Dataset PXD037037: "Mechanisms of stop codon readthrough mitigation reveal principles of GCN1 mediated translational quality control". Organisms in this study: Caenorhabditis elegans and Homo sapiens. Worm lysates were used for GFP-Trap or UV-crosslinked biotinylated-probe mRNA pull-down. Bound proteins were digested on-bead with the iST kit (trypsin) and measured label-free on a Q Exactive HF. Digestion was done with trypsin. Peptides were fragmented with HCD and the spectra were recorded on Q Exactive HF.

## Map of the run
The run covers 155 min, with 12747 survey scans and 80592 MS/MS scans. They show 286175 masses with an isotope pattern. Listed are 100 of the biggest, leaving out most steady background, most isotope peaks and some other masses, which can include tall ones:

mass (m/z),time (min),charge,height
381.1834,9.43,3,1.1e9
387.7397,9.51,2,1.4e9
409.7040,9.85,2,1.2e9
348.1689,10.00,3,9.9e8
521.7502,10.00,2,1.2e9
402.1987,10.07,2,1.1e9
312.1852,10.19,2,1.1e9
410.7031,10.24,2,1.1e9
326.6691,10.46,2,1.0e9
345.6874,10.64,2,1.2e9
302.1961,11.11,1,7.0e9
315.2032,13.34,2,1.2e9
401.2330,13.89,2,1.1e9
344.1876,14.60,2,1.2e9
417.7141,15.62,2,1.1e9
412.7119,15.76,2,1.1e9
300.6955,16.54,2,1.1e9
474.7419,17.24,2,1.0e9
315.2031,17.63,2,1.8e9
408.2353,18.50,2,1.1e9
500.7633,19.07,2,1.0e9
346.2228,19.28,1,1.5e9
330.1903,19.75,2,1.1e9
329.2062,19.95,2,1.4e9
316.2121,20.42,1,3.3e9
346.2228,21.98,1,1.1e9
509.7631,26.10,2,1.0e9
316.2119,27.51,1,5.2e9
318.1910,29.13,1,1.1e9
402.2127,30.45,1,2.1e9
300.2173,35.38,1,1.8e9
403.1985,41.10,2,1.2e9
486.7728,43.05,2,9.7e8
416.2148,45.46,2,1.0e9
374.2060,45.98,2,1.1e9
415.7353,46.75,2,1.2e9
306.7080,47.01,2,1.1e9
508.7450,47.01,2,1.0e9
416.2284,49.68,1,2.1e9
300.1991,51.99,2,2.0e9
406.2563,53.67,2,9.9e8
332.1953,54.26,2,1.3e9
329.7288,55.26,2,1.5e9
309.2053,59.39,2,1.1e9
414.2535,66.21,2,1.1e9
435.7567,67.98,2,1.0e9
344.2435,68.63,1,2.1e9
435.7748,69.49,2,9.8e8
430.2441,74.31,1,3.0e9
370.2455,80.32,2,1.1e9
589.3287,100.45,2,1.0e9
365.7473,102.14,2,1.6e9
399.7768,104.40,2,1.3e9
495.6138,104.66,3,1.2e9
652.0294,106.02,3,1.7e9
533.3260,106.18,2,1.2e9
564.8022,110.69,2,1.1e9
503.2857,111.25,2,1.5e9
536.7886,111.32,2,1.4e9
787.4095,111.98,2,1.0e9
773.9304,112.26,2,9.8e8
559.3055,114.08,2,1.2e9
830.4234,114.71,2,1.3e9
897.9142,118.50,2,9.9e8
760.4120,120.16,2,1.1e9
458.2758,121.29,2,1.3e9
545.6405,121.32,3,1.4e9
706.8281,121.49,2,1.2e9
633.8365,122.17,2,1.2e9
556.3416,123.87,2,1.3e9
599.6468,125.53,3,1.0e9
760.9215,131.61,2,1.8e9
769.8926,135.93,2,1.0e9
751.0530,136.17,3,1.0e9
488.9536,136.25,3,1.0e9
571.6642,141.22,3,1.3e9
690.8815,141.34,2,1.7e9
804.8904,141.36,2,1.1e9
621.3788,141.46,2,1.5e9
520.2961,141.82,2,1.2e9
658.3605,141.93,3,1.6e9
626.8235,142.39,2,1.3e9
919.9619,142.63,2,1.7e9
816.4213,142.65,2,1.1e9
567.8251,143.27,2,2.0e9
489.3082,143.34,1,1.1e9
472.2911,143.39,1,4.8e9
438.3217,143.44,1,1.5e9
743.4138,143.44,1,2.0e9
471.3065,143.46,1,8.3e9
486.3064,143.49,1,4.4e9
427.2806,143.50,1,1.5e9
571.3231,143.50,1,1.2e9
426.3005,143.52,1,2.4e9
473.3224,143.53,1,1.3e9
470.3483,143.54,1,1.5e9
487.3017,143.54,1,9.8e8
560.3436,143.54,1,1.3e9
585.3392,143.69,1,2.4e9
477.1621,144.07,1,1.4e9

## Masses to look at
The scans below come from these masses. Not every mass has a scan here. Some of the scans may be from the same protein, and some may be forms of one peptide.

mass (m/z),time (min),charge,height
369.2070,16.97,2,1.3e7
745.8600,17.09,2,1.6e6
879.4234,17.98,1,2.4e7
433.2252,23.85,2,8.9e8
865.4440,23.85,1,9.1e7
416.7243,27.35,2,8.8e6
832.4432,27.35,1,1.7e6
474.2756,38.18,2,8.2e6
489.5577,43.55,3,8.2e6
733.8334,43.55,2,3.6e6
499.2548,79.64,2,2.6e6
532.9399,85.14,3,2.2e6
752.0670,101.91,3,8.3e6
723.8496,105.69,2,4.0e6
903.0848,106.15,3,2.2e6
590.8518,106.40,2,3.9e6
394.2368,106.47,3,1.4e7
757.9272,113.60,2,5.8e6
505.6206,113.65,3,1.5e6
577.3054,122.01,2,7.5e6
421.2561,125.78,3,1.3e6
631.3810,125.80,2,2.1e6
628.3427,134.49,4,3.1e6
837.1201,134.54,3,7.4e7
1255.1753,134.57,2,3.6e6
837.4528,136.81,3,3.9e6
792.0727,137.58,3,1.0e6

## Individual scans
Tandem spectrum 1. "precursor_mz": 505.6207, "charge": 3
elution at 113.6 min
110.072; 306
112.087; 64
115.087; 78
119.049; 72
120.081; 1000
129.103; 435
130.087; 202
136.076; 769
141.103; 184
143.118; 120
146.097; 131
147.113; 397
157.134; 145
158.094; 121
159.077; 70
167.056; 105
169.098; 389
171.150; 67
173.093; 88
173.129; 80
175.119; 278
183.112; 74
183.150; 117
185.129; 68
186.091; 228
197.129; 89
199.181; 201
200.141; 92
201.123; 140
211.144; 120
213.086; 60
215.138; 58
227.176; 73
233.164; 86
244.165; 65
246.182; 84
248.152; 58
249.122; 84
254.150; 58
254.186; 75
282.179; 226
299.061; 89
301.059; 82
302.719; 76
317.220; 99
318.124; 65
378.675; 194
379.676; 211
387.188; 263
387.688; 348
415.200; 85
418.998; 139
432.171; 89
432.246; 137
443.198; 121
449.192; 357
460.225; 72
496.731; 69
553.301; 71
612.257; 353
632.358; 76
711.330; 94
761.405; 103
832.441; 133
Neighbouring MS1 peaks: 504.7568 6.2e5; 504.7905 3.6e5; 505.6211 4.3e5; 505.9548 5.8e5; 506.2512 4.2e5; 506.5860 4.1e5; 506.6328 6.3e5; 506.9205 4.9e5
Putative peptide: LLANTGIAETVDAVK
Confidence: near certain
Source protein: CCR4-NOT transcription complex subunit let-711 (let-711, Q20937)
Ions assigned: 147.113 is y(1) +K | 246.182 is y(2) +V | 317.220 is y(3) +A | 432.246 is y(4) +D | 632.358 is y(6) +TV | 761.405 is y(7) +E | 832.441 is y(8) +A | 227.176 is b(2) +LL | 129.103 is y(1)-H2O | 130.087 is y(1)-NH3 | 553.301 is b(6)-NH3 | 199.181 is a(2)

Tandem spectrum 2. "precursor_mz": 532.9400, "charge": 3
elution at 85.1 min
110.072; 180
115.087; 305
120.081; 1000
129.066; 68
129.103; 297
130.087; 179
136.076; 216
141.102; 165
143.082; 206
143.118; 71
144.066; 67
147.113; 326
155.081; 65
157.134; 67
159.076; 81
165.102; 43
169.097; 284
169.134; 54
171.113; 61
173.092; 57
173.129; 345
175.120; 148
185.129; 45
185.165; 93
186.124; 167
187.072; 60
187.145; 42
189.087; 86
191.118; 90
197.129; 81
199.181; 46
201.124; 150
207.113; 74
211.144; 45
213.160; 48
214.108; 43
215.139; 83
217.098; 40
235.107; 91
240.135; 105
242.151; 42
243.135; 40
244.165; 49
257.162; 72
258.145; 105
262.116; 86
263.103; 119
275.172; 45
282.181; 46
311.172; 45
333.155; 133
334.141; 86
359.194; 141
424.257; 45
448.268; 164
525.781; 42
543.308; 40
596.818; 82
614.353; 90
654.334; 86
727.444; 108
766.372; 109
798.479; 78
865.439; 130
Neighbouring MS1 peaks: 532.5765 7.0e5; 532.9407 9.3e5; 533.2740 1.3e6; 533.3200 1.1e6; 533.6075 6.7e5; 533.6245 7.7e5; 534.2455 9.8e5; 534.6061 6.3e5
Putative peptide: AAFDAAK[+57.0215]VTENFQK
Confidence: very likely
Source protein: Large ribosomal subunit protein eL14 (rpl-14, Q9XVE9)
Ions assigned: 147.113 is y(1) +K | 275.172 is y(2) +Q | 766.372 is y(6) | 865.439 is y(7) +V | 525.781 is y(8)++ +K[+57.0215] | 596.818 is y(10)++ +AA | 654.334 is y(11)++ +D | 143.082 is b(2) +AA | 129.103 is y(1)-H2O | 130.087 is y(1)-NH3 | 257.162 is y(2)-H2O | 258.145 is y(2)-NH3 | 115.087 is a(2) | 334.141 is internal AFD | 120.081 is immonium F

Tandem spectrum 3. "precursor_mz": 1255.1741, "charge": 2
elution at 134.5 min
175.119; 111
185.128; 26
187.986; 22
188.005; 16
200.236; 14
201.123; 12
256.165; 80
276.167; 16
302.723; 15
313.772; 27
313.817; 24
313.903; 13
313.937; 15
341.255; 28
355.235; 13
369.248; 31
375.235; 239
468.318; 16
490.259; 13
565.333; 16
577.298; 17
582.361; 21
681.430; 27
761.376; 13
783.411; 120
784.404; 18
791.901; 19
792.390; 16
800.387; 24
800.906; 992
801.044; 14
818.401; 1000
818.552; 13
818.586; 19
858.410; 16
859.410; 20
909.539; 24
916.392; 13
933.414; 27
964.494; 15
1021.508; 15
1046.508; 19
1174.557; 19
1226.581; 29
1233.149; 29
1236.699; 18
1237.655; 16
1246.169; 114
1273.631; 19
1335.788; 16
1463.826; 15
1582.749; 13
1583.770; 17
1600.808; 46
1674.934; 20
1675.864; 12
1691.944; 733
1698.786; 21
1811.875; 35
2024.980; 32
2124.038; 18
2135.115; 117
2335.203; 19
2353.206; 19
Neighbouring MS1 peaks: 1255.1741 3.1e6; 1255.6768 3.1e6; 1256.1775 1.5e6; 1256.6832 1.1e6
Putative peptide: LAAIVNVIDGNRVQIDGPSSDVTR
Confidence: near certain
Source protein: Large ribosomal subunit protein eL14 (rpl-14, Q9XVE9)
Ions assigned: 175.119 is y(1) +R | 276.167 is y(2) +T | 375.235 is y(3) +V | 490.259 is y(4) +D | 577.298 is y(5) +S | 761.376 is y(7) +PS | 818.401 is y(8) +G | 933.414 is y(9) +D | 1046.508 is y(10) +I | 1174.557 is y(11) +Q | 1273.631 is y(12) +V | 1600.808 is y(15) +GNR | 800.906 is y(15)++ | 858.410 is y(16)++ +D | 964.494 is y(18)++ +VI | 1021.508 is y(19)++ +N | 185.128 is b(2) +LA | 256.165 is b(3) +A | 369.248 is b(4) +I | 468.318 is b(5) +V | 582.361 is b(6) +N | 681.430 is b(7) +V | 909.539 is b(9) +ID | 1236.699 is b(12) +GNR | 1335.788 is b(13) +V | 1463.826 is b(14) +Q | 1691.944 is b(16) +ID | 2135.115 is b(21) | 2335.203 is b(23) +VT | 800.387 is y(8)-H2O | 916.392 is y(9)-NH3 | 1583.770 is y(15)-NH3 | 791.901 is y(15)-H2O++ | 792.390 is y(15)-NH3++ | 1698.786 is y(16)-NH3 | 1811.875 is y(17)-NH3 | 2024.980 is y(19)-NH3 | 2124.038 is y(20)-NH3 | 565.333 is b(6)-NH3 | 1674.934 is b(16)-NH3 | 341.255 is a(4) | 1246.169 is prec-H2O++ | 201.123 is internal VT | 355.235 is internal AAIV

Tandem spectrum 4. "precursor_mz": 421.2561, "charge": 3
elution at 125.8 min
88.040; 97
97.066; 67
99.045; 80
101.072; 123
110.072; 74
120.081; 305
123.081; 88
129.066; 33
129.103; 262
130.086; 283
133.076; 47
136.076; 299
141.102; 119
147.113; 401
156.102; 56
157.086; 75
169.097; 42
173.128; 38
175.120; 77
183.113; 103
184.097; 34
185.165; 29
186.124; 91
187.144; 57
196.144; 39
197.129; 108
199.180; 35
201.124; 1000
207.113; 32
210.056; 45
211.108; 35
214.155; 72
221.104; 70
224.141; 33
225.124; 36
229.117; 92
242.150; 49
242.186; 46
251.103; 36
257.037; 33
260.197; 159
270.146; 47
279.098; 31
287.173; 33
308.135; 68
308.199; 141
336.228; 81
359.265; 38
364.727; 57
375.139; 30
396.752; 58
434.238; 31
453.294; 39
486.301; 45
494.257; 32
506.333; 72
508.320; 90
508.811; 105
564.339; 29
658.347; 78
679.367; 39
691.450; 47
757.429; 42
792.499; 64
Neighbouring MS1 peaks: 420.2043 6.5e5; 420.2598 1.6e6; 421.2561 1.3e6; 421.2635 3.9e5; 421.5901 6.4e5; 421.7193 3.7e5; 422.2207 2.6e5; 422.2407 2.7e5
Putative peptide: DLQLTK[+57.0215]FVLK
Confidence: very likely
Source protein: Large ribosomal subunit protein eL14 (rpl-14, Q9XVE9)
Ions assigned: 147.113 is y(1) +K | 260.197 is y(2) +L | 359.265 is y(3) +V | 506.333 is y(4) +F | 691.450 is y(5) +K[+57.0215] | 792.499 is y(6) +T | 396.752 is y(6)++ | 453.294 is y(7)++ +L | 229.117 is b(2) +DL | 129.103 is y(1)-H2O | 130.086 is y(1)-NH3 | 242.186 is y(2)-H2O | 508.320 is y(8)-H2O++ | 508.811 is y(8)-NH3++ | 211.108 is b(2)-H2O | 88.040 is a(1) | 201.124 is a(2) | 214.155 is internal LQ-CO | 242.150 is internal LQ | 287.173 is internal TK[+57.0215] | 434.238 is internal TK[+57.0215]F | 101.072 is immonium Q | 120.081 is immonium F

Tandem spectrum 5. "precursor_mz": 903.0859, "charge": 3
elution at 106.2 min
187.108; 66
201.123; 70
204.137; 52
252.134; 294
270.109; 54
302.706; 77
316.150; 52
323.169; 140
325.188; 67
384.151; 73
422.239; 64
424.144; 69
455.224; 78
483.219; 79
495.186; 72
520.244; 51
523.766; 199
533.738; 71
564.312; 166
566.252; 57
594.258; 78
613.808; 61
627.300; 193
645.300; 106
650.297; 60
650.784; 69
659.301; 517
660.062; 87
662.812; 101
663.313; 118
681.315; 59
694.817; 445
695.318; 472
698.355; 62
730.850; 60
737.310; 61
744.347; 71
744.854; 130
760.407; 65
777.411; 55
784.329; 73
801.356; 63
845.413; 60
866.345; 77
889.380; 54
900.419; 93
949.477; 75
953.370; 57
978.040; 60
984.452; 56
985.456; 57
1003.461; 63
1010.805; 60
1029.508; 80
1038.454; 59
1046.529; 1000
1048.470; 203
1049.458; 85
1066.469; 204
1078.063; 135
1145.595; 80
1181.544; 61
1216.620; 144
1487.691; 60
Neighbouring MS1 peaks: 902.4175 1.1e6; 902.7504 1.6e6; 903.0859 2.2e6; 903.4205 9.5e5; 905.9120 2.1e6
Putative peptide: no confident match

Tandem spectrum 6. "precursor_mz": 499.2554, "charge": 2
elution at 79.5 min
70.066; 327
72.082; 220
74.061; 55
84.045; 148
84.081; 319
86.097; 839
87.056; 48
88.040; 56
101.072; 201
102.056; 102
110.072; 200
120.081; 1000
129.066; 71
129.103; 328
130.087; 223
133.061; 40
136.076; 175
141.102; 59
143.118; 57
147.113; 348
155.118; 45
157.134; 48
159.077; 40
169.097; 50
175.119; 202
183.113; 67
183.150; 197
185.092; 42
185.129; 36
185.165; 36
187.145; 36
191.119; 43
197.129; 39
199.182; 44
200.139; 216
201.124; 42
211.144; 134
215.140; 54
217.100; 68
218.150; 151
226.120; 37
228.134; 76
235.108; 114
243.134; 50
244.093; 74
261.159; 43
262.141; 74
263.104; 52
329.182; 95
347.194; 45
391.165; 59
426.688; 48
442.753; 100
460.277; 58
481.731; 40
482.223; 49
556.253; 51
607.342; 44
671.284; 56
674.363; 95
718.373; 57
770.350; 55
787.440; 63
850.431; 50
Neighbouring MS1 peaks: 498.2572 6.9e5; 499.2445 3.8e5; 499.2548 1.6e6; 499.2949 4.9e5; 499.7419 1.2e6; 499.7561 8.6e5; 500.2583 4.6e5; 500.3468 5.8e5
Putative peptide: FDQFLEAK
Confidence: near certain
Source protein: RRM domain-containing protein (rbd-1, Q9XU67)
Ions assigned: 147.113 is y(1) +K | 218.150 is y(2) +A | 347.194 is y(3) +E | 460.277 is y(4) +L | 607.342 is y(5) +F | 850.431 is y(7) +DQ | 263.104 is b(2) +FD | 391.165 is b(3) +Q | 129.103 is y(1)-H2O | 130.087 is y(1)-NH3 | 200.139 is y(2)-H2O | 201.124 is y(2)-NH3 | 329.182 is y(3)-H2O | 718.373 is y(6)-NH3 | 235.108 is a(2) | 215.140 is internal LE-CO | 243.134 is internal LE | 244.093 is internal DQ | 261.159 is internal FL | 84.045 is immonium E-H2O | 84.081 is immonium K-NH3 | 86.097 is immonium L/I | 88.040 is immonium D | 101.072 is immonium Q | 102.056 is immonium E | 120.081 is immonium F

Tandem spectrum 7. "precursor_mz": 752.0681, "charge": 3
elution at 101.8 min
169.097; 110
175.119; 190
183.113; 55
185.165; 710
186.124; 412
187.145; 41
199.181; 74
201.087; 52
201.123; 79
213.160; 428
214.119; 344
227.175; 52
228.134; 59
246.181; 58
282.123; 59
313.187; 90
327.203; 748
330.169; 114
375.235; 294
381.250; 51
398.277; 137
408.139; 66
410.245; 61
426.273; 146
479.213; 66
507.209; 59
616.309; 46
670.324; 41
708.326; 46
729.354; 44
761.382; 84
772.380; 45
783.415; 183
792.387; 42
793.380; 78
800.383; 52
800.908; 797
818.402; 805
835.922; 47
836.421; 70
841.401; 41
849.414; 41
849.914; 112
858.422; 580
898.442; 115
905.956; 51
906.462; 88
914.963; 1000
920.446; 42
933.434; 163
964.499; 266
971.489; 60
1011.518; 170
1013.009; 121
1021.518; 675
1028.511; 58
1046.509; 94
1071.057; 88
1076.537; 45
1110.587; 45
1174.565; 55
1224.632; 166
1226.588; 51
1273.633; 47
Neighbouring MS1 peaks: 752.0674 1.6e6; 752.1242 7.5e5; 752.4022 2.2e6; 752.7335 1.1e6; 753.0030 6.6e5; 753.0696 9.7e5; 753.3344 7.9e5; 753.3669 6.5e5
Relative to scan 3, the neutral mass is about 255.15 Da lighter. Shared peaks include that scan's y(9), y(10), y(11), y(12), y(15)++, y(16)++, y(18)++ and y(19)++. Moved by the same mass: scan 3's b(5) to 213.160 (b(2) here), b(6) to 327.203 (b(3) here), b(7) to 426.273 (b(4) here).
Putative peptide: IVNVIDGNRVQIDGPSSDVTR
Confidence: near certain
Source protein: Large ribosomal subunit protein eL14 (rpl-14, Q9XVE9)
Ions assigned: 175.119 is y(1) +R | 375.235 is y(3) +VT | 761.382 is y(7) | 818.402 is y(8) +G | 933.434 is y(9) +D | 1046.509 is y(10) +I | 1174.565 is y(11) +Q | 1273.633 is y(12) +V | 800.908 is y(15)++ +GNR | 858.422 is y(16)++ +D | 914.963 is y(17)++ +I | 964.499 is y(18)++ +V | 1021.518 is y(19)++ +N | 1071.057 is y(20)++ +V | 213.160 is b(2) +IV | 327.203 is b(3) +N | 426.273 is b(4) +V | 800.383 is y(8)-H2O | 1028.511 is y(10)-H2O | 792.387 is y(15)-NH3++ | 849.414 is y(16)-H2O++ | 849.914 is y(16)-NH3++ | 905.956 is y(17)-H2O++ | 1013.009 is y(19)-NH3++ | 185.165 is a(2) | 398.277 is a(4) | 183.113 is internal VT-H2O | 186.124 is internal VN-CO | 201.123 is internal VT | 214.119 is internal VN | 228.134 is internal VQ | 313.187 is internal VNV | 906.462 is y(17)-H2O++ 13C

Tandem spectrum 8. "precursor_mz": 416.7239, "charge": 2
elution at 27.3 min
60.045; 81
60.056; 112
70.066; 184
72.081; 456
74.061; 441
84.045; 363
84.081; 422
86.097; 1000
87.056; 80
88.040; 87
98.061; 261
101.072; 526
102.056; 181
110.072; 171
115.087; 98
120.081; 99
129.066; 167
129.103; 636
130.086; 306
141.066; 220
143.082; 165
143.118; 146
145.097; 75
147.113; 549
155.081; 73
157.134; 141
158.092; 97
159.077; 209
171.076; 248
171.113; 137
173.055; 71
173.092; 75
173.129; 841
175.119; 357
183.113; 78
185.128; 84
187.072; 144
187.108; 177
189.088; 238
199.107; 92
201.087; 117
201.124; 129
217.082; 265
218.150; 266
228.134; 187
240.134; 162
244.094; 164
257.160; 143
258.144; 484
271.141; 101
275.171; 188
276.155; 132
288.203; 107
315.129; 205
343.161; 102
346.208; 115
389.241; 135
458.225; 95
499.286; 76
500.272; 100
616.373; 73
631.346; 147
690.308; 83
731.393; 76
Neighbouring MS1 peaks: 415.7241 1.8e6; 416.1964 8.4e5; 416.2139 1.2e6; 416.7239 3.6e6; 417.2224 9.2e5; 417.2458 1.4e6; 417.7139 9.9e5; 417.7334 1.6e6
Putative peptide: TDVQIEK
Confidence: very likely
Source protein: Large ribosomal subunit protein mL41 (mrpl-41, P90993)
Ions assigned: 147.113 is y(1) +K | 276.155 is y(2) +E | 389.241 is y(3) +I | 616.373 is y(5) +VQ | 731.393 is y(6) +D | 217.082 is b(2) +TD | 129.103 is y(1)-H2O | 130.086 is y(1)-NH3 | 258.144 is y(2)-H2O | 499.286 is y(4)-H2O | 500.272 is y(4)-NH3 | 74.061 is a(1) | 189.088 is a(2) | 343.161 is internal DVQ | 72.081 is immonium V | 84.045 is immonium E-H2O | 84.081 is immonium K-NH3 | 86.097 is immonium L/I | 88.040 is immonium D | 101.072 is immonium Q | 102.056 is immonium E

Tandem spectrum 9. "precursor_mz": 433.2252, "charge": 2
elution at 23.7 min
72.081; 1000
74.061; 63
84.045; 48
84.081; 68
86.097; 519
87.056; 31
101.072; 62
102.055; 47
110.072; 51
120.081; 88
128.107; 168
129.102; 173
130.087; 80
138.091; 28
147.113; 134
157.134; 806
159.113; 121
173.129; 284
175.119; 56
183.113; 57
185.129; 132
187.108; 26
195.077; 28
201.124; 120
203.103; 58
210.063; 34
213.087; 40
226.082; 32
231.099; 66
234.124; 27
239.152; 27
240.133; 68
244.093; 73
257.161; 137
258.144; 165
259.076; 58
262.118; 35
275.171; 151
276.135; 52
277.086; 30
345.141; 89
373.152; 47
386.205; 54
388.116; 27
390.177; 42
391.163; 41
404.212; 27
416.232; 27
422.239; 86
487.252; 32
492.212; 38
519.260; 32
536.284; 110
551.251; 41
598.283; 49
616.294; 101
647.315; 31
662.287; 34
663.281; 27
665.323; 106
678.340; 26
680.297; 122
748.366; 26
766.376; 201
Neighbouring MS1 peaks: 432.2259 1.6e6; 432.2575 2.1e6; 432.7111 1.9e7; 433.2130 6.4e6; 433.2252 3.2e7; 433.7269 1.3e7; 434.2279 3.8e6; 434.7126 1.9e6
Against scan 2, the neutral mass is about 731.36 Da lighter. Recurring here: that scan's y(1), y(2) and y(6).
Putative peptide: VTENFQK
Confidence: near certain
Source protein: Large ribosomal subunit protein eL14 (rpl-14, Q9XVE9)
Ions assigned: 147.113 is y(1) +K | 275.171 is y(2) +Q | 422.239 is y(3) +F | 536.284 is y(4) +N | 665.323 is y(5) +E | 766.376 is y(6) +T | 201.124 is b(2) +VT | 129.102 is y(1)-H2O | 130.087 is y(1)-NH3 | 257.161 is y(2)-H2O | 258.144 is y(2)-NH3 | 519.260 is y(4)-NH3 | 647.315 is y(5)-H2O | 748.366 is y(6)-H2O | 183.113 is b(2)-H2O | 173.129 is a(2) | 203.103 is internal TE-CO | 213.087 is internal TE-H2O | 226.082 is internal EN-H2O | 231.099 is internal TE | 234.124 is internal NF-CO | 244.093 is internal EN | 262.118 is internal NF | 276.135 is internal FQ | 345.141 is internal TEN | 373.152 is internal ENF-H2O | 390.177 is internal NFQ | 391.163 is internal ENF | 492.212 is internal TENF | 72.081 is immonium V | 74.061 is immonium T | 84.045 is immonium E-H2O | 84.081 is immonium K-NH3 | 87.056 is immonium N | 101.072 is immonium Q | 102.055 is immonium E | 120.081 is immonium F

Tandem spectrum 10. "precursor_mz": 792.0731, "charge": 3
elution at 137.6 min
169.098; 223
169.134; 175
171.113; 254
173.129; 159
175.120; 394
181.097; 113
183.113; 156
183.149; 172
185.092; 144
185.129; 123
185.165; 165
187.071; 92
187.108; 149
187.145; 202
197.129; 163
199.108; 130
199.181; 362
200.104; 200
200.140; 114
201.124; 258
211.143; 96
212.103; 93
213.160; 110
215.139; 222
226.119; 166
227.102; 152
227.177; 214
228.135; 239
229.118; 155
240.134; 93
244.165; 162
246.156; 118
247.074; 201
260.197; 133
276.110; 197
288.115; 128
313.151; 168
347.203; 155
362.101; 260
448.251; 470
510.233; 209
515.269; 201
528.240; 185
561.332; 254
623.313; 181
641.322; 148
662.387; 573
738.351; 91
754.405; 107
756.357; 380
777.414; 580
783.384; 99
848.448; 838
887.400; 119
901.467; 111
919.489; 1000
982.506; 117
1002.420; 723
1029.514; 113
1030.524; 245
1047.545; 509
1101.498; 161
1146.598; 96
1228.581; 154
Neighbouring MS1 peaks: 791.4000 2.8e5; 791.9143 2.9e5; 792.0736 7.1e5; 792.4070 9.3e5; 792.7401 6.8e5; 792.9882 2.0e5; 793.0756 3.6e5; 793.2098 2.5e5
Putative peptide: LLPAGSGGTIDMDVQAADTITTAR
Confidence: near certain
Source protein: CCR4-NOT transcription complex subunit let-711 (let-711, Q20937)
Ions assigned: 175.120 is y(1) +R | 246.156 is y(2) +A | 347.203 is y(3) +T | 448.251 is y(4) +T | 561.332 is y(5) +I | 662.387 is y(6) +T | 777.414 is y(7) +D | 848.448 is y(8) +A | 919.489 is y(9) +A | 1047.545 is y(10) +Q | 1146.598 is y(11) +V | 227.177 is b(2) +LL | 754.405 is b(9) | 982.506 is b(11) +ID | 1228.581 is b(13) +MD | 901.467 is y(9)-H2O | 1029.514 is y(10)-H2O | 1030.524 is y(10)-NH3 | 515.269 is y(10)-H2O++ | 199.181 is a(2) | 169.098 is internal PA | 183.149 is internal LP-CO | 187.071 is internal AD | 187.145 is internal TI-CO | 197.129 is internal TI-H2O | 200.104 is internal QA | 200.140 is internal VQ-CO | 201.124 is internal ID-CO | 211.143 is internal LP | 215.139 is internal TI | 226.119 is internal PAG | 228.135 is internal VQ | 229.118 is internal ID | 247.074 is internal DM | 313.151 is internal PAGS | 362.101 is internal DMD

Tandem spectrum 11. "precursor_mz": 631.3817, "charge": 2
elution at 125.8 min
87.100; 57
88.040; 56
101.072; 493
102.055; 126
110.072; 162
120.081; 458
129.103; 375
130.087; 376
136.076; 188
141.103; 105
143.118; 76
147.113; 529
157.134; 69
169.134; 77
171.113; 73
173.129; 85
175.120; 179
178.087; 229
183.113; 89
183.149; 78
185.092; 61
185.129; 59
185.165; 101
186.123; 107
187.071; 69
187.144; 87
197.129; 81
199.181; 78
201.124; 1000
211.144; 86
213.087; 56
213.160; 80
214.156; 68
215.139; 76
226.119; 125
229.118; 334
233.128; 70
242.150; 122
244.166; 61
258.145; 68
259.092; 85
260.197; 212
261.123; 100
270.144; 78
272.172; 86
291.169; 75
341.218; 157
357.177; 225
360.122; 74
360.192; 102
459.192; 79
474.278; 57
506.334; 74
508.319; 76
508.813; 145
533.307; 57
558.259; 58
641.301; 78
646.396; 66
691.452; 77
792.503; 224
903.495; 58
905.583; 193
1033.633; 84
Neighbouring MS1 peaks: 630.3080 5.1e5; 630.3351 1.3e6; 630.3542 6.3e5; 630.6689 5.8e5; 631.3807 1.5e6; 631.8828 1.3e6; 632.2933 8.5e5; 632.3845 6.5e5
Same neutral mass as scan 4, in a different charge state and at about the same time. Shared peaks include that scan's b(2), y(1), y(2), y(4), y(5) and y(6).
Putative peptide: DLQLTK[+57.0215]FVLK
Confidence: very likely
Source protein: Large ribosomal subunit protein eL14 (rpl-14, Q9XVE9)
Ions assigned: 147.113 is y(1) +K | 260.197 is y(2) +L | 506.334 is y(4) +FV | 691.452 is y(5) +K[+57.0215] | 792.503 is y(6) +T | 905.583 is y(7) +L | 1033.633 is y(8) +Q | 229.118 is b(2) +DL | 357.177 is b(3) +Q | 903.495 is b(7) | 129.103 is y(1)-H2O | 130.087 is y(1)-NH3 | 508.319 is y(8)-H2O++ | 508.813 is y(8)-NH3++ | 88.040 is a(1) | 201.124 is a(2) | 185.165 is internal VL-CO | 187.144 is internal LT-CO | 197.129 is internal LT-H2O | 213.160 is internal VL | 214.156 is internal LQ-CO | 215.139 is internal LT | 242.150 is internal LQ | 533.307 is internal TK[+57.0215]FV | 101.072 is immonium Q | 120.081 is immonium F

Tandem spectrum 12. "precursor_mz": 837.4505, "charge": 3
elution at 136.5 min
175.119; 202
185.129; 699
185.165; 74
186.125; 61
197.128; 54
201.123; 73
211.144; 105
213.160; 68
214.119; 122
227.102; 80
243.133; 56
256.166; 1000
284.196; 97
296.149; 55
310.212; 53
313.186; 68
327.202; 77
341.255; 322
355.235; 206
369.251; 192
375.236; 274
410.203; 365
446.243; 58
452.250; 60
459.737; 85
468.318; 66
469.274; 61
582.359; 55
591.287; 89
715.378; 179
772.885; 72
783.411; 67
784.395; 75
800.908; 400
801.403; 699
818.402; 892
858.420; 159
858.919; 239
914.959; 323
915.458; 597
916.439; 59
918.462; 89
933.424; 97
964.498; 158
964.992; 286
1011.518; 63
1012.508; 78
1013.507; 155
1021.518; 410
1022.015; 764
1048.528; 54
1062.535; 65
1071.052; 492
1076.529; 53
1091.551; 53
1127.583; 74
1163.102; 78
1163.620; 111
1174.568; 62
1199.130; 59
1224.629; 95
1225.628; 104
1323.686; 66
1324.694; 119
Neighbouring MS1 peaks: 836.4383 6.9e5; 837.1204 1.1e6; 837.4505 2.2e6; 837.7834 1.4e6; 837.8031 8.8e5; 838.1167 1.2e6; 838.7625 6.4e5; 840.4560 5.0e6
Putative peptide: LAAIVNVIDGNRVQIDGPSSDVTR via the M+1 peak
Confidence: very likely
Source protein: Large ribosomal subunit protein eL14 (rpl-14, Q9XVE9)
Ions assigned: 175.119 is y(1) +R | 375.236 is y(3) +VT | 818.402 is y(8) | 933.424 is y(9) +D | 1174.568 is y(11) +QI | 715.378 is y(13)++ +RV | 800.908 is y(15)++ +GN | 858.420 is y(16)++ +D | 914.959 is y(17)++ +I | 964.498 is y(18)++ +V | 1021.518 is y(19)++ +N | 1071.052 is y(20)++ +V | 1127.583 is y(21)++ +I | 1163.102 is y(22)++ +A | 185.129 is b(2) +LA | 256.166 is b(3) +A | 369.251 is b(4) +I | 468.318 is b(5) +V | 582.359 is b(6) +N | 1012.508 is y(19)-H2O++ | 1062.535 is y(20)-NH3++ | 341.255 is a(4) | 185.165 is internal IV-CO | 186.125 is internal VN-CO | 201.123 is internal VT | 213.160 is internal IV | 214.119 is internal VN | 284.196 is internal AIV | 313.186 is internal VNV | 327.202 is internal IVN | 355.235 is internal AAIV | 801.403 is y(15)++ 13C | 858.919 is y(16)++ 13C | 915.458 is y(17)++ 13C | 964.992 is y(18)++ 13C | 1022.015 is y(19)++ 13C

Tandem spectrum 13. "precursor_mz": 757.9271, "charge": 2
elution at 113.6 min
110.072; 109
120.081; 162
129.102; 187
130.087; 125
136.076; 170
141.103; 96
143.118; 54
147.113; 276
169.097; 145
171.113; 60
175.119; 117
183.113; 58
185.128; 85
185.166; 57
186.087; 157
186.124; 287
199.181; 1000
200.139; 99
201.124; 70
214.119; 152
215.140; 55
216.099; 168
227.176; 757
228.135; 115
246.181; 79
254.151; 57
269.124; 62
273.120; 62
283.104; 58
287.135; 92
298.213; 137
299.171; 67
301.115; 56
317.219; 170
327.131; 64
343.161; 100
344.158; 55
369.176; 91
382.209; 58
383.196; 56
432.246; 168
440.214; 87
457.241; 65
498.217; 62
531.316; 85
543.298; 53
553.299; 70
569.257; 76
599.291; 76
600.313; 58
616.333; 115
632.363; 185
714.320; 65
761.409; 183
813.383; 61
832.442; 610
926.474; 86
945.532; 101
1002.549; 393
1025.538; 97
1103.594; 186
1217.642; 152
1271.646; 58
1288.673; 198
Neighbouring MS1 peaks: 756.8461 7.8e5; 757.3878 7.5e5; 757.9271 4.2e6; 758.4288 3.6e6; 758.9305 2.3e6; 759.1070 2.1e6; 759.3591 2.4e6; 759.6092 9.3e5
The same neutral mass as scan 1, in a different charge state and at about the same time. Recurring here: scan 1's b(2), y(1), y(2), y(3), y(4), y(6), y(7) and y(8).
Putative peptide: LLANTGIAETVDAVK
Confidence: near certain
Source protein: CCR4-NOT transcription complex subunit let-711 (let-711, Q20937)
Ions assigned: 147.113 is y(1) +K | 246.181 is y(2) +V | 317.219 is y(3) +A | 432.246 is y(4) +D | 531.316 is y(5) +V | 632.363 is y(6) +T | 761.409 is y(7) +E | 832.442 is y(8) +A | 945.532 is y(9) +I | 1002.549 is y(10) +G | 1103.594 is y(11) +T | 1217.642 is y(12) +N | 1288.673 is y(13) +A | 227.176 is b(2) +LL | 298.213 is b(3) +A | 129.102 is y(1)-H2O | 130.087 is y(1)-NH3 | 543.298 is y(11)-H2O++ | 600.313 is y(12)-H2O++ | 1271.646 is y(13)-NH3 | 553.299 is b(6)-NH3 | 199.181 is a(2) | 143.118 is internal GI-CO | 171.113 is internal GI | 183.113 is internal TV-H2O | 185.128 is internal LA | 186.087 is internal AN | 201.124 is internal TV | 216.099 is internal NT | 269.124 is internal ANT-H2O | 273.120 is internal NTG | 287.135 is internal ANT | 299.171 is internal LAN | 344.158 is internal ANTG

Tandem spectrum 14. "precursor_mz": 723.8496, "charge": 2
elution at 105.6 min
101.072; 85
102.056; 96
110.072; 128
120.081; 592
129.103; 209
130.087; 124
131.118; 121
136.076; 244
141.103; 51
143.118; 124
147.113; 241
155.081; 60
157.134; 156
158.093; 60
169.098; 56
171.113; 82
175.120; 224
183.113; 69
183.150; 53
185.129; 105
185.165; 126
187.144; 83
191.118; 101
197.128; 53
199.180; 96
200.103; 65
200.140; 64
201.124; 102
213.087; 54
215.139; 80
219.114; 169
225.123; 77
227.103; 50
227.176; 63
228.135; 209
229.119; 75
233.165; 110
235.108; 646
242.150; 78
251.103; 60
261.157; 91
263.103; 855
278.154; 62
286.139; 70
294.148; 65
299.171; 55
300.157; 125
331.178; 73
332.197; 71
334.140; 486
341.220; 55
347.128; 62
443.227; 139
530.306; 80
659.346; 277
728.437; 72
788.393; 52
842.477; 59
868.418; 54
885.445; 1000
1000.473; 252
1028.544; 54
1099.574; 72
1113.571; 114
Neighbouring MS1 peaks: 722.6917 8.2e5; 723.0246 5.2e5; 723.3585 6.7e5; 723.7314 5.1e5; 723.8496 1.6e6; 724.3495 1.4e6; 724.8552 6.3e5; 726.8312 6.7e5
Putative peptide: DFALDPEEQNLR
Confidence: near certain
Source protein: CCR4-NOT transcription complex subunit let-711 (let-711, Q20937)
Ions assigned: 175.120 is y(1) +R | 530.306 is y(4) +QNL | 659.346 is y(5) +E | 788.393 is y(6) +E | 885.445 is y(7) +P | 443.227 is y(7)++ | 1000.473 is y(8) +D | 263.103 is b(2) +DF | 334.140 is b(3) +A | 158.093 is y(1)-NH3 | 868.418 is y(7)-NH3 | 235.108 is a(2) | 157.134 is internal AL-CO | 185.129 is internal AL | 191.118 is internal FA-CO | 200.140 is internal NL-CO | 201.124 is internal LD-CO | 213.087 is internal DP | 219.114 is internal FA | 227.103 is internal PE | 228.135 is internal NL | 229.119 is internal LD | 300.157 is internal ALD | 332.197 is internal FAL | 101.072 is immonium Q | 102.056 is immonium E | 120.081 is immonium F

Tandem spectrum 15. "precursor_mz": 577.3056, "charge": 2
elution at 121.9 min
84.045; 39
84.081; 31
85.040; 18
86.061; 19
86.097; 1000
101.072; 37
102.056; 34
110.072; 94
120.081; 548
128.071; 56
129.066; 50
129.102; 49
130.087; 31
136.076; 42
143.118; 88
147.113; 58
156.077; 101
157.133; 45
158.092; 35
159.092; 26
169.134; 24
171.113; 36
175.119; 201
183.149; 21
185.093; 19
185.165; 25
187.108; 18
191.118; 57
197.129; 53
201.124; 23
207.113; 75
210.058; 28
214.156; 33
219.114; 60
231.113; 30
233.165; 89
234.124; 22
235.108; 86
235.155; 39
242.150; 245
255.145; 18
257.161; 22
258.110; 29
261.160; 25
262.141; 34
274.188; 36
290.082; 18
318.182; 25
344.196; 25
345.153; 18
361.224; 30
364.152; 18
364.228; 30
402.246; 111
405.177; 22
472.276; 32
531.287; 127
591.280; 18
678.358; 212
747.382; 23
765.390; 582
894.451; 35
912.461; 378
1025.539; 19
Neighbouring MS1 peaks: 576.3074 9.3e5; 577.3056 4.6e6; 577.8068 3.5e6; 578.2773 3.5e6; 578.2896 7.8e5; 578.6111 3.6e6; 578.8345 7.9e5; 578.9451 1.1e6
Putative peptide: AGLFSFEQVR
Confidence: near certain
Source protein: Long-chain-fatty-acid--CoA ligase (acs-13, Q9N302)
Ions assigned: 175.119 is y(1) +R | 274.188 is y(2) +V | 402.246 is y(3) +Q | 531.287 is y(4) +E | 678.358 is y(5) +F | 765.390 is y(6) +S | 912.461 is y(7) +F | 1025.539 is y(8) +L | 129.066 is b(2) +AG | 242.150 is b(3) +L | 158.092 is y(1)-NH3 | 257.161 is y(2)-NH3 | 747.382 is y(6)-H2O | 894.451 is y(7)-H2O | 101.072 is a(2) | 214.156 is a(3) | 143.118 is internal GL-CO | 171.113 is internal GL | 207.113 is internal FS-CO | 233.165 is internal LF-CO | 235.108 is internal FS | 258.110 is internal EQ | 261.160 is internal LF | 318.182 is internal GLF | 364.152 is internal SFE | 405.177 is internal FEQ | 84.045 is immonium E-H2O | 86.097 is immonium L/I | 102.056 is immonium E | 120.081 is immonium F

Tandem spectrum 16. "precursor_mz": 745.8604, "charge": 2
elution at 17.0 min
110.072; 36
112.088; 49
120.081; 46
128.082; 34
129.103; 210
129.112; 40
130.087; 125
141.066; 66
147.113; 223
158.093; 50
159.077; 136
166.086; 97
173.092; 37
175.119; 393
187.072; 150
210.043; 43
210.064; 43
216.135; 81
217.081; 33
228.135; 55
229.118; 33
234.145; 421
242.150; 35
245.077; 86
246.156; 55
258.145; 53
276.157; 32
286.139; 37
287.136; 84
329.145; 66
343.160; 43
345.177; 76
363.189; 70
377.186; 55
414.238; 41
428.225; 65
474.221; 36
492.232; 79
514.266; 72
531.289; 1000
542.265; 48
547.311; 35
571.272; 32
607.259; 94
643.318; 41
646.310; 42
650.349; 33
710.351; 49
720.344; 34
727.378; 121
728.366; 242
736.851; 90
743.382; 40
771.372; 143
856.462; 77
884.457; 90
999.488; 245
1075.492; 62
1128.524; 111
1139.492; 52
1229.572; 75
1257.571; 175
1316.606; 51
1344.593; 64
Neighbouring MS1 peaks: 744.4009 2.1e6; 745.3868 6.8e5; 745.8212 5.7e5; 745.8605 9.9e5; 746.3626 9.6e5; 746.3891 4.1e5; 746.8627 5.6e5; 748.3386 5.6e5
Putative peptide: RAAENTQIDEESK
Confidence: near certain
Source protein: Ig-like domain-containing protein (mrps-27, G5ECC9)
Ions assigned: 147.113 is y(1) +K | 234.145 is y(2) +S | 363.189 is y(3) +E | 492.232 is y(4) +E | 607.259 is y(5) +D | 720.344 is y(6) +I | 428.225 is b(4) | 542.265 is b(5) +N | 643.318 is b(6) +T | 771.372 is b(7) +Q | 884.457 is b(8) +I | 999.488 is b(9) +D | 1128.524 is b(10) +E | 1257.571 is b(11) +E | 1344.593 is b(12) +S | 129.103 is y(1)-H2O | 130.087 is y(1)-NH3 | 216.135 is y(2)-H2O | 345.177 is y(3)-H2O | 474.221 is y(4)-H2O | 1316.606 is y(12)-H2O | 377.186 is b(7)-H2O++ | 129.112 is a(1) | 743.382 is a(7) | 856.462 is a(8) | 1229.572 is a(11) | 736.851 is prec-H2O++ | 112.088 is immonium R-NH3

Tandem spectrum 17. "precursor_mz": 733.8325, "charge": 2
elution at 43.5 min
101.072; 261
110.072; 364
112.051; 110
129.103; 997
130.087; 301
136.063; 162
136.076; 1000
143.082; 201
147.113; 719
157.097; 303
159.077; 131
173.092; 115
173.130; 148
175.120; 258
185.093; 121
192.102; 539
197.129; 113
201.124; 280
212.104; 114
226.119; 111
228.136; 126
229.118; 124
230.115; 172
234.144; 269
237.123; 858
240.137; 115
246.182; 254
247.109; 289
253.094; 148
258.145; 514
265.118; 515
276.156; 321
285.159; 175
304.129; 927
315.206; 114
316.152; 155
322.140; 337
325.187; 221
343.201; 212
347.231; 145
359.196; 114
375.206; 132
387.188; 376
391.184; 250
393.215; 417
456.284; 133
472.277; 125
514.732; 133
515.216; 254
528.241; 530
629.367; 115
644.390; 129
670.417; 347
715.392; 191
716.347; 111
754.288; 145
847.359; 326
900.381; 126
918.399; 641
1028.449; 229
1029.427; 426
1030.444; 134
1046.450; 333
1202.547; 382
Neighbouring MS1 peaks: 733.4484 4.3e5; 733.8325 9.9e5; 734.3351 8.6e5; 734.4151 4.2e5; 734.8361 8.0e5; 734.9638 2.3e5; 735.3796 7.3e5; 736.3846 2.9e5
Putative peptide: YTGVQADGFHDEK
Confidence: near certain
Source protein: Large ribosomal subunit protein mL41 (mrpl-41, P90993)
Ions assigned: 147.113 is y(1) +K | 276.156 is y(2) +E | 391.184 is y(3) +D | 528.241 is y(4) +H | 847.359 is y(7) +DGF | 918.399 is y(8) +A | 1046.450 is y(9) +Q | 1202.547 is y(11) +GV | 265.118 is b(2) +YT | 322.140 is b(3) +G | 129.103 is y(1)-H2O | 130.087 is y(1)-NH3 | 258.145 is y(2)-H2O | 900.381 is y(8)-H2O | 1028.449 is y(9)-H2O | 1029.427 is y(9)-NH3 | 515.216 is y(9)-NH3++ | 247.109 is b(2)-H2O | 304.129 is b(3)-H2O | 237.123 is a(2) | 157.097 is internal GV | 159.077 is internal TG | 228.136 is internal VQ | 253.094 is internal HD | 285.159 is internal GVQ | 101.072 is immonium Q | 110.072 is immonium H | 136.076 is immonium Y

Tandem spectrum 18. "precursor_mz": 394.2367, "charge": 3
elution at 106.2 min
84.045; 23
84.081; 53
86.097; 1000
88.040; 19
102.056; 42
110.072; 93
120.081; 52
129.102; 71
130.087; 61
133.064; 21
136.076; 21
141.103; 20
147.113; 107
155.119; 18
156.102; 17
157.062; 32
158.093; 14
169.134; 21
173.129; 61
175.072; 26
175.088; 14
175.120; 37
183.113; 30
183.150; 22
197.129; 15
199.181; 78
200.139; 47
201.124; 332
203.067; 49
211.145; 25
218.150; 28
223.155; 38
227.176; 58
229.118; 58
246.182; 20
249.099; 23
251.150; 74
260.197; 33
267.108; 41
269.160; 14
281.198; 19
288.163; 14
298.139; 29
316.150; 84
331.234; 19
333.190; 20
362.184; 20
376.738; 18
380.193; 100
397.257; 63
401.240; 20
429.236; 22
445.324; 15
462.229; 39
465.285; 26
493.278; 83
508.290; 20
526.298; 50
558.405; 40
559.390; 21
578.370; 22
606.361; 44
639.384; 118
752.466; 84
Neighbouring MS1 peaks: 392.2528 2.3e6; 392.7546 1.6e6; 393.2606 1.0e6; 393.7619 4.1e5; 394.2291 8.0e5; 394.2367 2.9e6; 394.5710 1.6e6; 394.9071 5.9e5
Putative peptide: LSDIILEHLK
Confidence: near certain
Source protein: Ig-like domain-containing protein (mrps-27, G5ECC9)
Ions assigned: 147.113 is y(1) +K | 260.197 is y(2) +L | 397.257 is y(3) +H | 526.298 is y(4) +E | 639.384 is y(5) +L | 752.466 is y(6) +I | 376.738 is y(6)++ | 201.124 is b(2) +LS | 316.150 is b(3) +D | 429.236 is b(4) +I | 129.102 is y(1)-H2O | 130.087 is y(1)-NH3 | 508.290 is y(4)-H2O | 183.113 is b(2)-H2O | 298.139 is b(3)-H2O | 173.129 is a(2) | 401.240 is a(4) | 175.072 is internal SD-CO | 199.181 is internal II-CO | 203.067 is internal SD | 223.155 is internal HL-CO | 227.176 is internal II | 229.118 is internal DI | 249.099 is internal EH-H2O | 251.150 is internal HL | 267.108 is internal EH | 362.184 is internal LEH-H2O | 380.193 is internal LEH | 493.278 is internal ILEH | 84.045 is immonium E-H2O | 84.081 is immonium K-NH3 | 86.097 is immonium L/I | 88.040 is immonium D | 102.056 is immonium E | 110.072 is immonium H

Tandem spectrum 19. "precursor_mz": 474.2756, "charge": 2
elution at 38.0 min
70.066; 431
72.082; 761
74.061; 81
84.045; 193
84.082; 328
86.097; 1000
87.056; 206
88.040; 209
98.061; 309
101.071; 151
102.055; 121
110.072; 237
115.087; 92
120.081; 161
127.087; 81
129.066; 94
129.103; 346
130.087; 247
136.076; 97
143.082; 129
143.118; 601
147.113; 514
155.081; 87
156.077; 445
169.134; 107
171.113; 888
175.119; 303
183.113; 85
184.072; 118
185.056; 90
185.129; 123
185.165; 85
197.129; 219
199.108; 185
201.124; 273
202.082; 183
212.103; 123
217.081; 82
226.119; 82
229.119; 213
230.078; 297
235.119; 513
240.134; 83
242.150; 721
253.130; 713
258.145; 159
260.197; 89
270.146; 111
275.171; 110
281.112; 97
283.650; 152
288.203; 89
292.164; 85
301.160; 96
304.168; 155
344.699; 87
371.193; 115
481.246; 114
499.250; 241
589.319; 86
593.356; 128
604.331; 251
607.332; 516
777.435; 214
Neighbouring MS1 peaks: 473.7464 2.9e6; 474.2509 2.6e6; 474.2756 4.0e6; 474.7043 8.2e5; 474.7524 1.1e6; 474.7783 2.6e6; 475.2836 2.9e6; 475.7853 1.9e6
Putative peptide: VAAFDRLR
Confidence: toss-up
Source protein: Zip homologous protein 4 (zhp-4, Q8MYP1), if the peptide is right
Ions assigned: 175.119 is y(1) +R | 288.203 is y(2) +L | 777.435 is y(6) | 171.113 is b(2) +VA | 242.150 is b(3) +A | 344.699 is y(5)-H2O++ | 143.118 is a(2) | 72.082 is immonium V | 86.097 is immonium L/I | 88.040 is immonium D | 120.081 is immonium F

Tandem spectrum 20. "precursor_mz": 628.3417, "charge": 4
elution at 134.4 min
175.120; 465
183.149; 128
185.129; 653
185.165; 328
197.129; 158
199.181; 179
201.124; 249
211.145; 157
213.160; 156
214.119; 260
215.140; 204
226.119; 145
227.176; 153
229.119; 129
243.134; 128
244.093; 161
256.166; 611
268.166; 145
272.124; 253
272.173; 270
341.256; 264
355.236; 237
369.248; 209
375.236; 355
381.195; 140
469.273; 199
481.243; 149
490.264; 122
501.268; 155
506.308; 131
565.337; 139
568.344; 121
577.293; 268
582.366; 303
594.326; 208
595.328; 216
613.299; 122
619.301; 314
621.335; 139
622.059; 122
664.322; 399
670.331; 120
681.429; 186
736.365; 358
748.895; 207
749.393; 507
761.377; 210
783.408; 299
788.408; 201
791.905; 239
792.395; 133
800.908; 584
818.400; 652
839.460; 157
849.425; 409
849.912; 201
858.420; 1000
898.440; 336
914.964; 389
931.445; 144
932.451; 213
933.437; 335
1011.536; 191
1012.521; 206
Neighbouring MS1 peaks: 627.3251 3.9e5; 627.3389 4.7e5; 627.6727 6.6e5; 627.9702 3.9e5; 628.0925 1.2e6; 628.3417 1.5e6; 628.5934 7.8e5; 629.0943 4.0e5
Putative peptide: LAAIVNVIDGNRVQIDGPSSDVTR via the M+1 peak
Confidence: near certain
Source protein: Large ribosomal subunit protein eL14 (rpl-14, Q9XVE9)
Ions assigned: 175.120 is y(1) +R | 375.236 is y(3) +VT | 490.264 is y(4) +D | 577.293 is y(5) +S | 664.322 is y(6) +S | 761.377 is y(7) +P | 381.195 is y(7)++ | 818.400 is y(8) +G | 933.437 is y(9) +D | 800.908 is y(15)++ | 858.420 is y(16)++ +D | 914.964 is y(17)++ +I | 185.129 is b(2) +LA | 256.166 is b(3) +A | 369.248 is b(4) +I | 582.366 is b(6) +VN | 681.429 is b(7) +V | 791.905 is y(15)-H2O++ | 792.395 is y(15)-NH3++ | 849.425 is y(16)-H2O++ | 849.912 is y(16)-NH3++ | 1012.521 is y(19)-H2O++ | 565.337 is b(6)-NH3 | 341.256 is a(4) | 185.165 is internal IV-CO | 201.124 is internal VT | 213.160 is internal IV | 214.119 is internal VN | 229.119 is internal ID | 272.124 is internal PSS | 355.236 is internal AAIV

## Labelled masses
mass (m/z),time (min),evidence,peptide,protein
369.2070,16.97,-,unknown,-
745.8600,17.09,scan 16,RAAENTQIDEESK,mrps-27
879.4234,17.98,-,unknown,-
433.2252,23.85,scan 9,VTENFQK,rpl-14
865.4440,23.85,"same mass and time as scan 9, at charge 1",VTENFQK,rpl-14
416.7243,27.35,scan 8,TDVQIEK,mrpl-41
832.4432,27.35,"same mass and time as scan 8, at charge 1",TDVQIEK,mrpl-41
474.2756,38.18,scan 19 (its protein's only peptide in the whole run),VAAFDRLR (only a guess),"zhp-4, if the peptide is right (rests on one peptide)"
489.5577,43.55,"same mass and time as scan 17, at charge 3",YTGVQADGFHDEK,mrpl-41
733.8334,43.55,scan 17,YTGVQADGFHDEK,mrpl-41
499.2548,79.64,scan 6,FDQFLEAK,rbd-1
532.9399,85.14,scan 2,AAFDAAK[+57.0215]VTENFQK,rpl-14
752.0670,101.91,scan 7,IVNVIDGNRVQIDGPSSDVTR,rpl-14
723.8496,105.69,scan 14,DFALDPEEQNLR,let-711
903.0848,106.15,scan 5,unknown,-
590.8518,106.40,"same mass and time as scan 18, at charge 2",LSDIILEHLK,mrps-27
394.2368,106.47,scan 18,LSDIILEHLK,mrps-27
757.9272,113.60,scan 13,LLANTGIAETVDAVK,let-711
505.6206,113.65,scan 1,LLANTGIAETVDAVK,let-711
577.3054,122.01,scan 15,AGLFSFEQVR,acs-13
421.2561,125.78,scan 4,DLQLTK[+57.0215]FVLK,rpl-14
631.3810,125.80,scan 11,DLQLTK[+57.0215]FVLK,rpl-14
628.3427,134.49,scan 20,LAAIVNVIDGNRVQIDGPSSDVTR via the M+1 peak,rpl-14
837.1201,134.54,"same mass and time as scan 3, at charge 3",LAAIVNVIDGNRVQIDGPSSDVTR,rpl-14
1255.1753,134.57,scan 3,LAAIVNVIDGNRVQIDGPSSDVTR,rpl-14
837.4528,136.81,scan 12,LAAIVNVIDGNRVQIDGPSSDVTR via the M+1 peak,rpl-14
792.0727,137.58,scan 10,LLPAGSGGTIDMDVQAADTITTAR,let-711

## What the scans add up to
- Scans 1, 10, 13 and 14: 3 peptides of CCR4-NOT transcription complex subunit let-711 (let-711, Q20937). These scans cover residues 297-320, 1646-1657 and 2290-2304 of its 2641 residues.
- Scans 2, 3, 4, 7, 9, 11, 12 and 20: 5 peptides of Large ribosomal subunit protein eL14 (rpl-14, Q9XVE9). These scans cover residues 24-47, 54-63 and 75-88 of its 135 residues.
- Scans 8 and 17: 2 peptides of Large ribosomal subunit protein mL41 (mrpl-41, P90993). These scans cover residues 71-83 and 115-121 of its 180 residues.
- Scans 16 and 18: 2 peptides of Ig-like domain-containing protein (mrps-27, G5ECC9). These scans cover residues 322-331 and 402-414 of its 424 residues.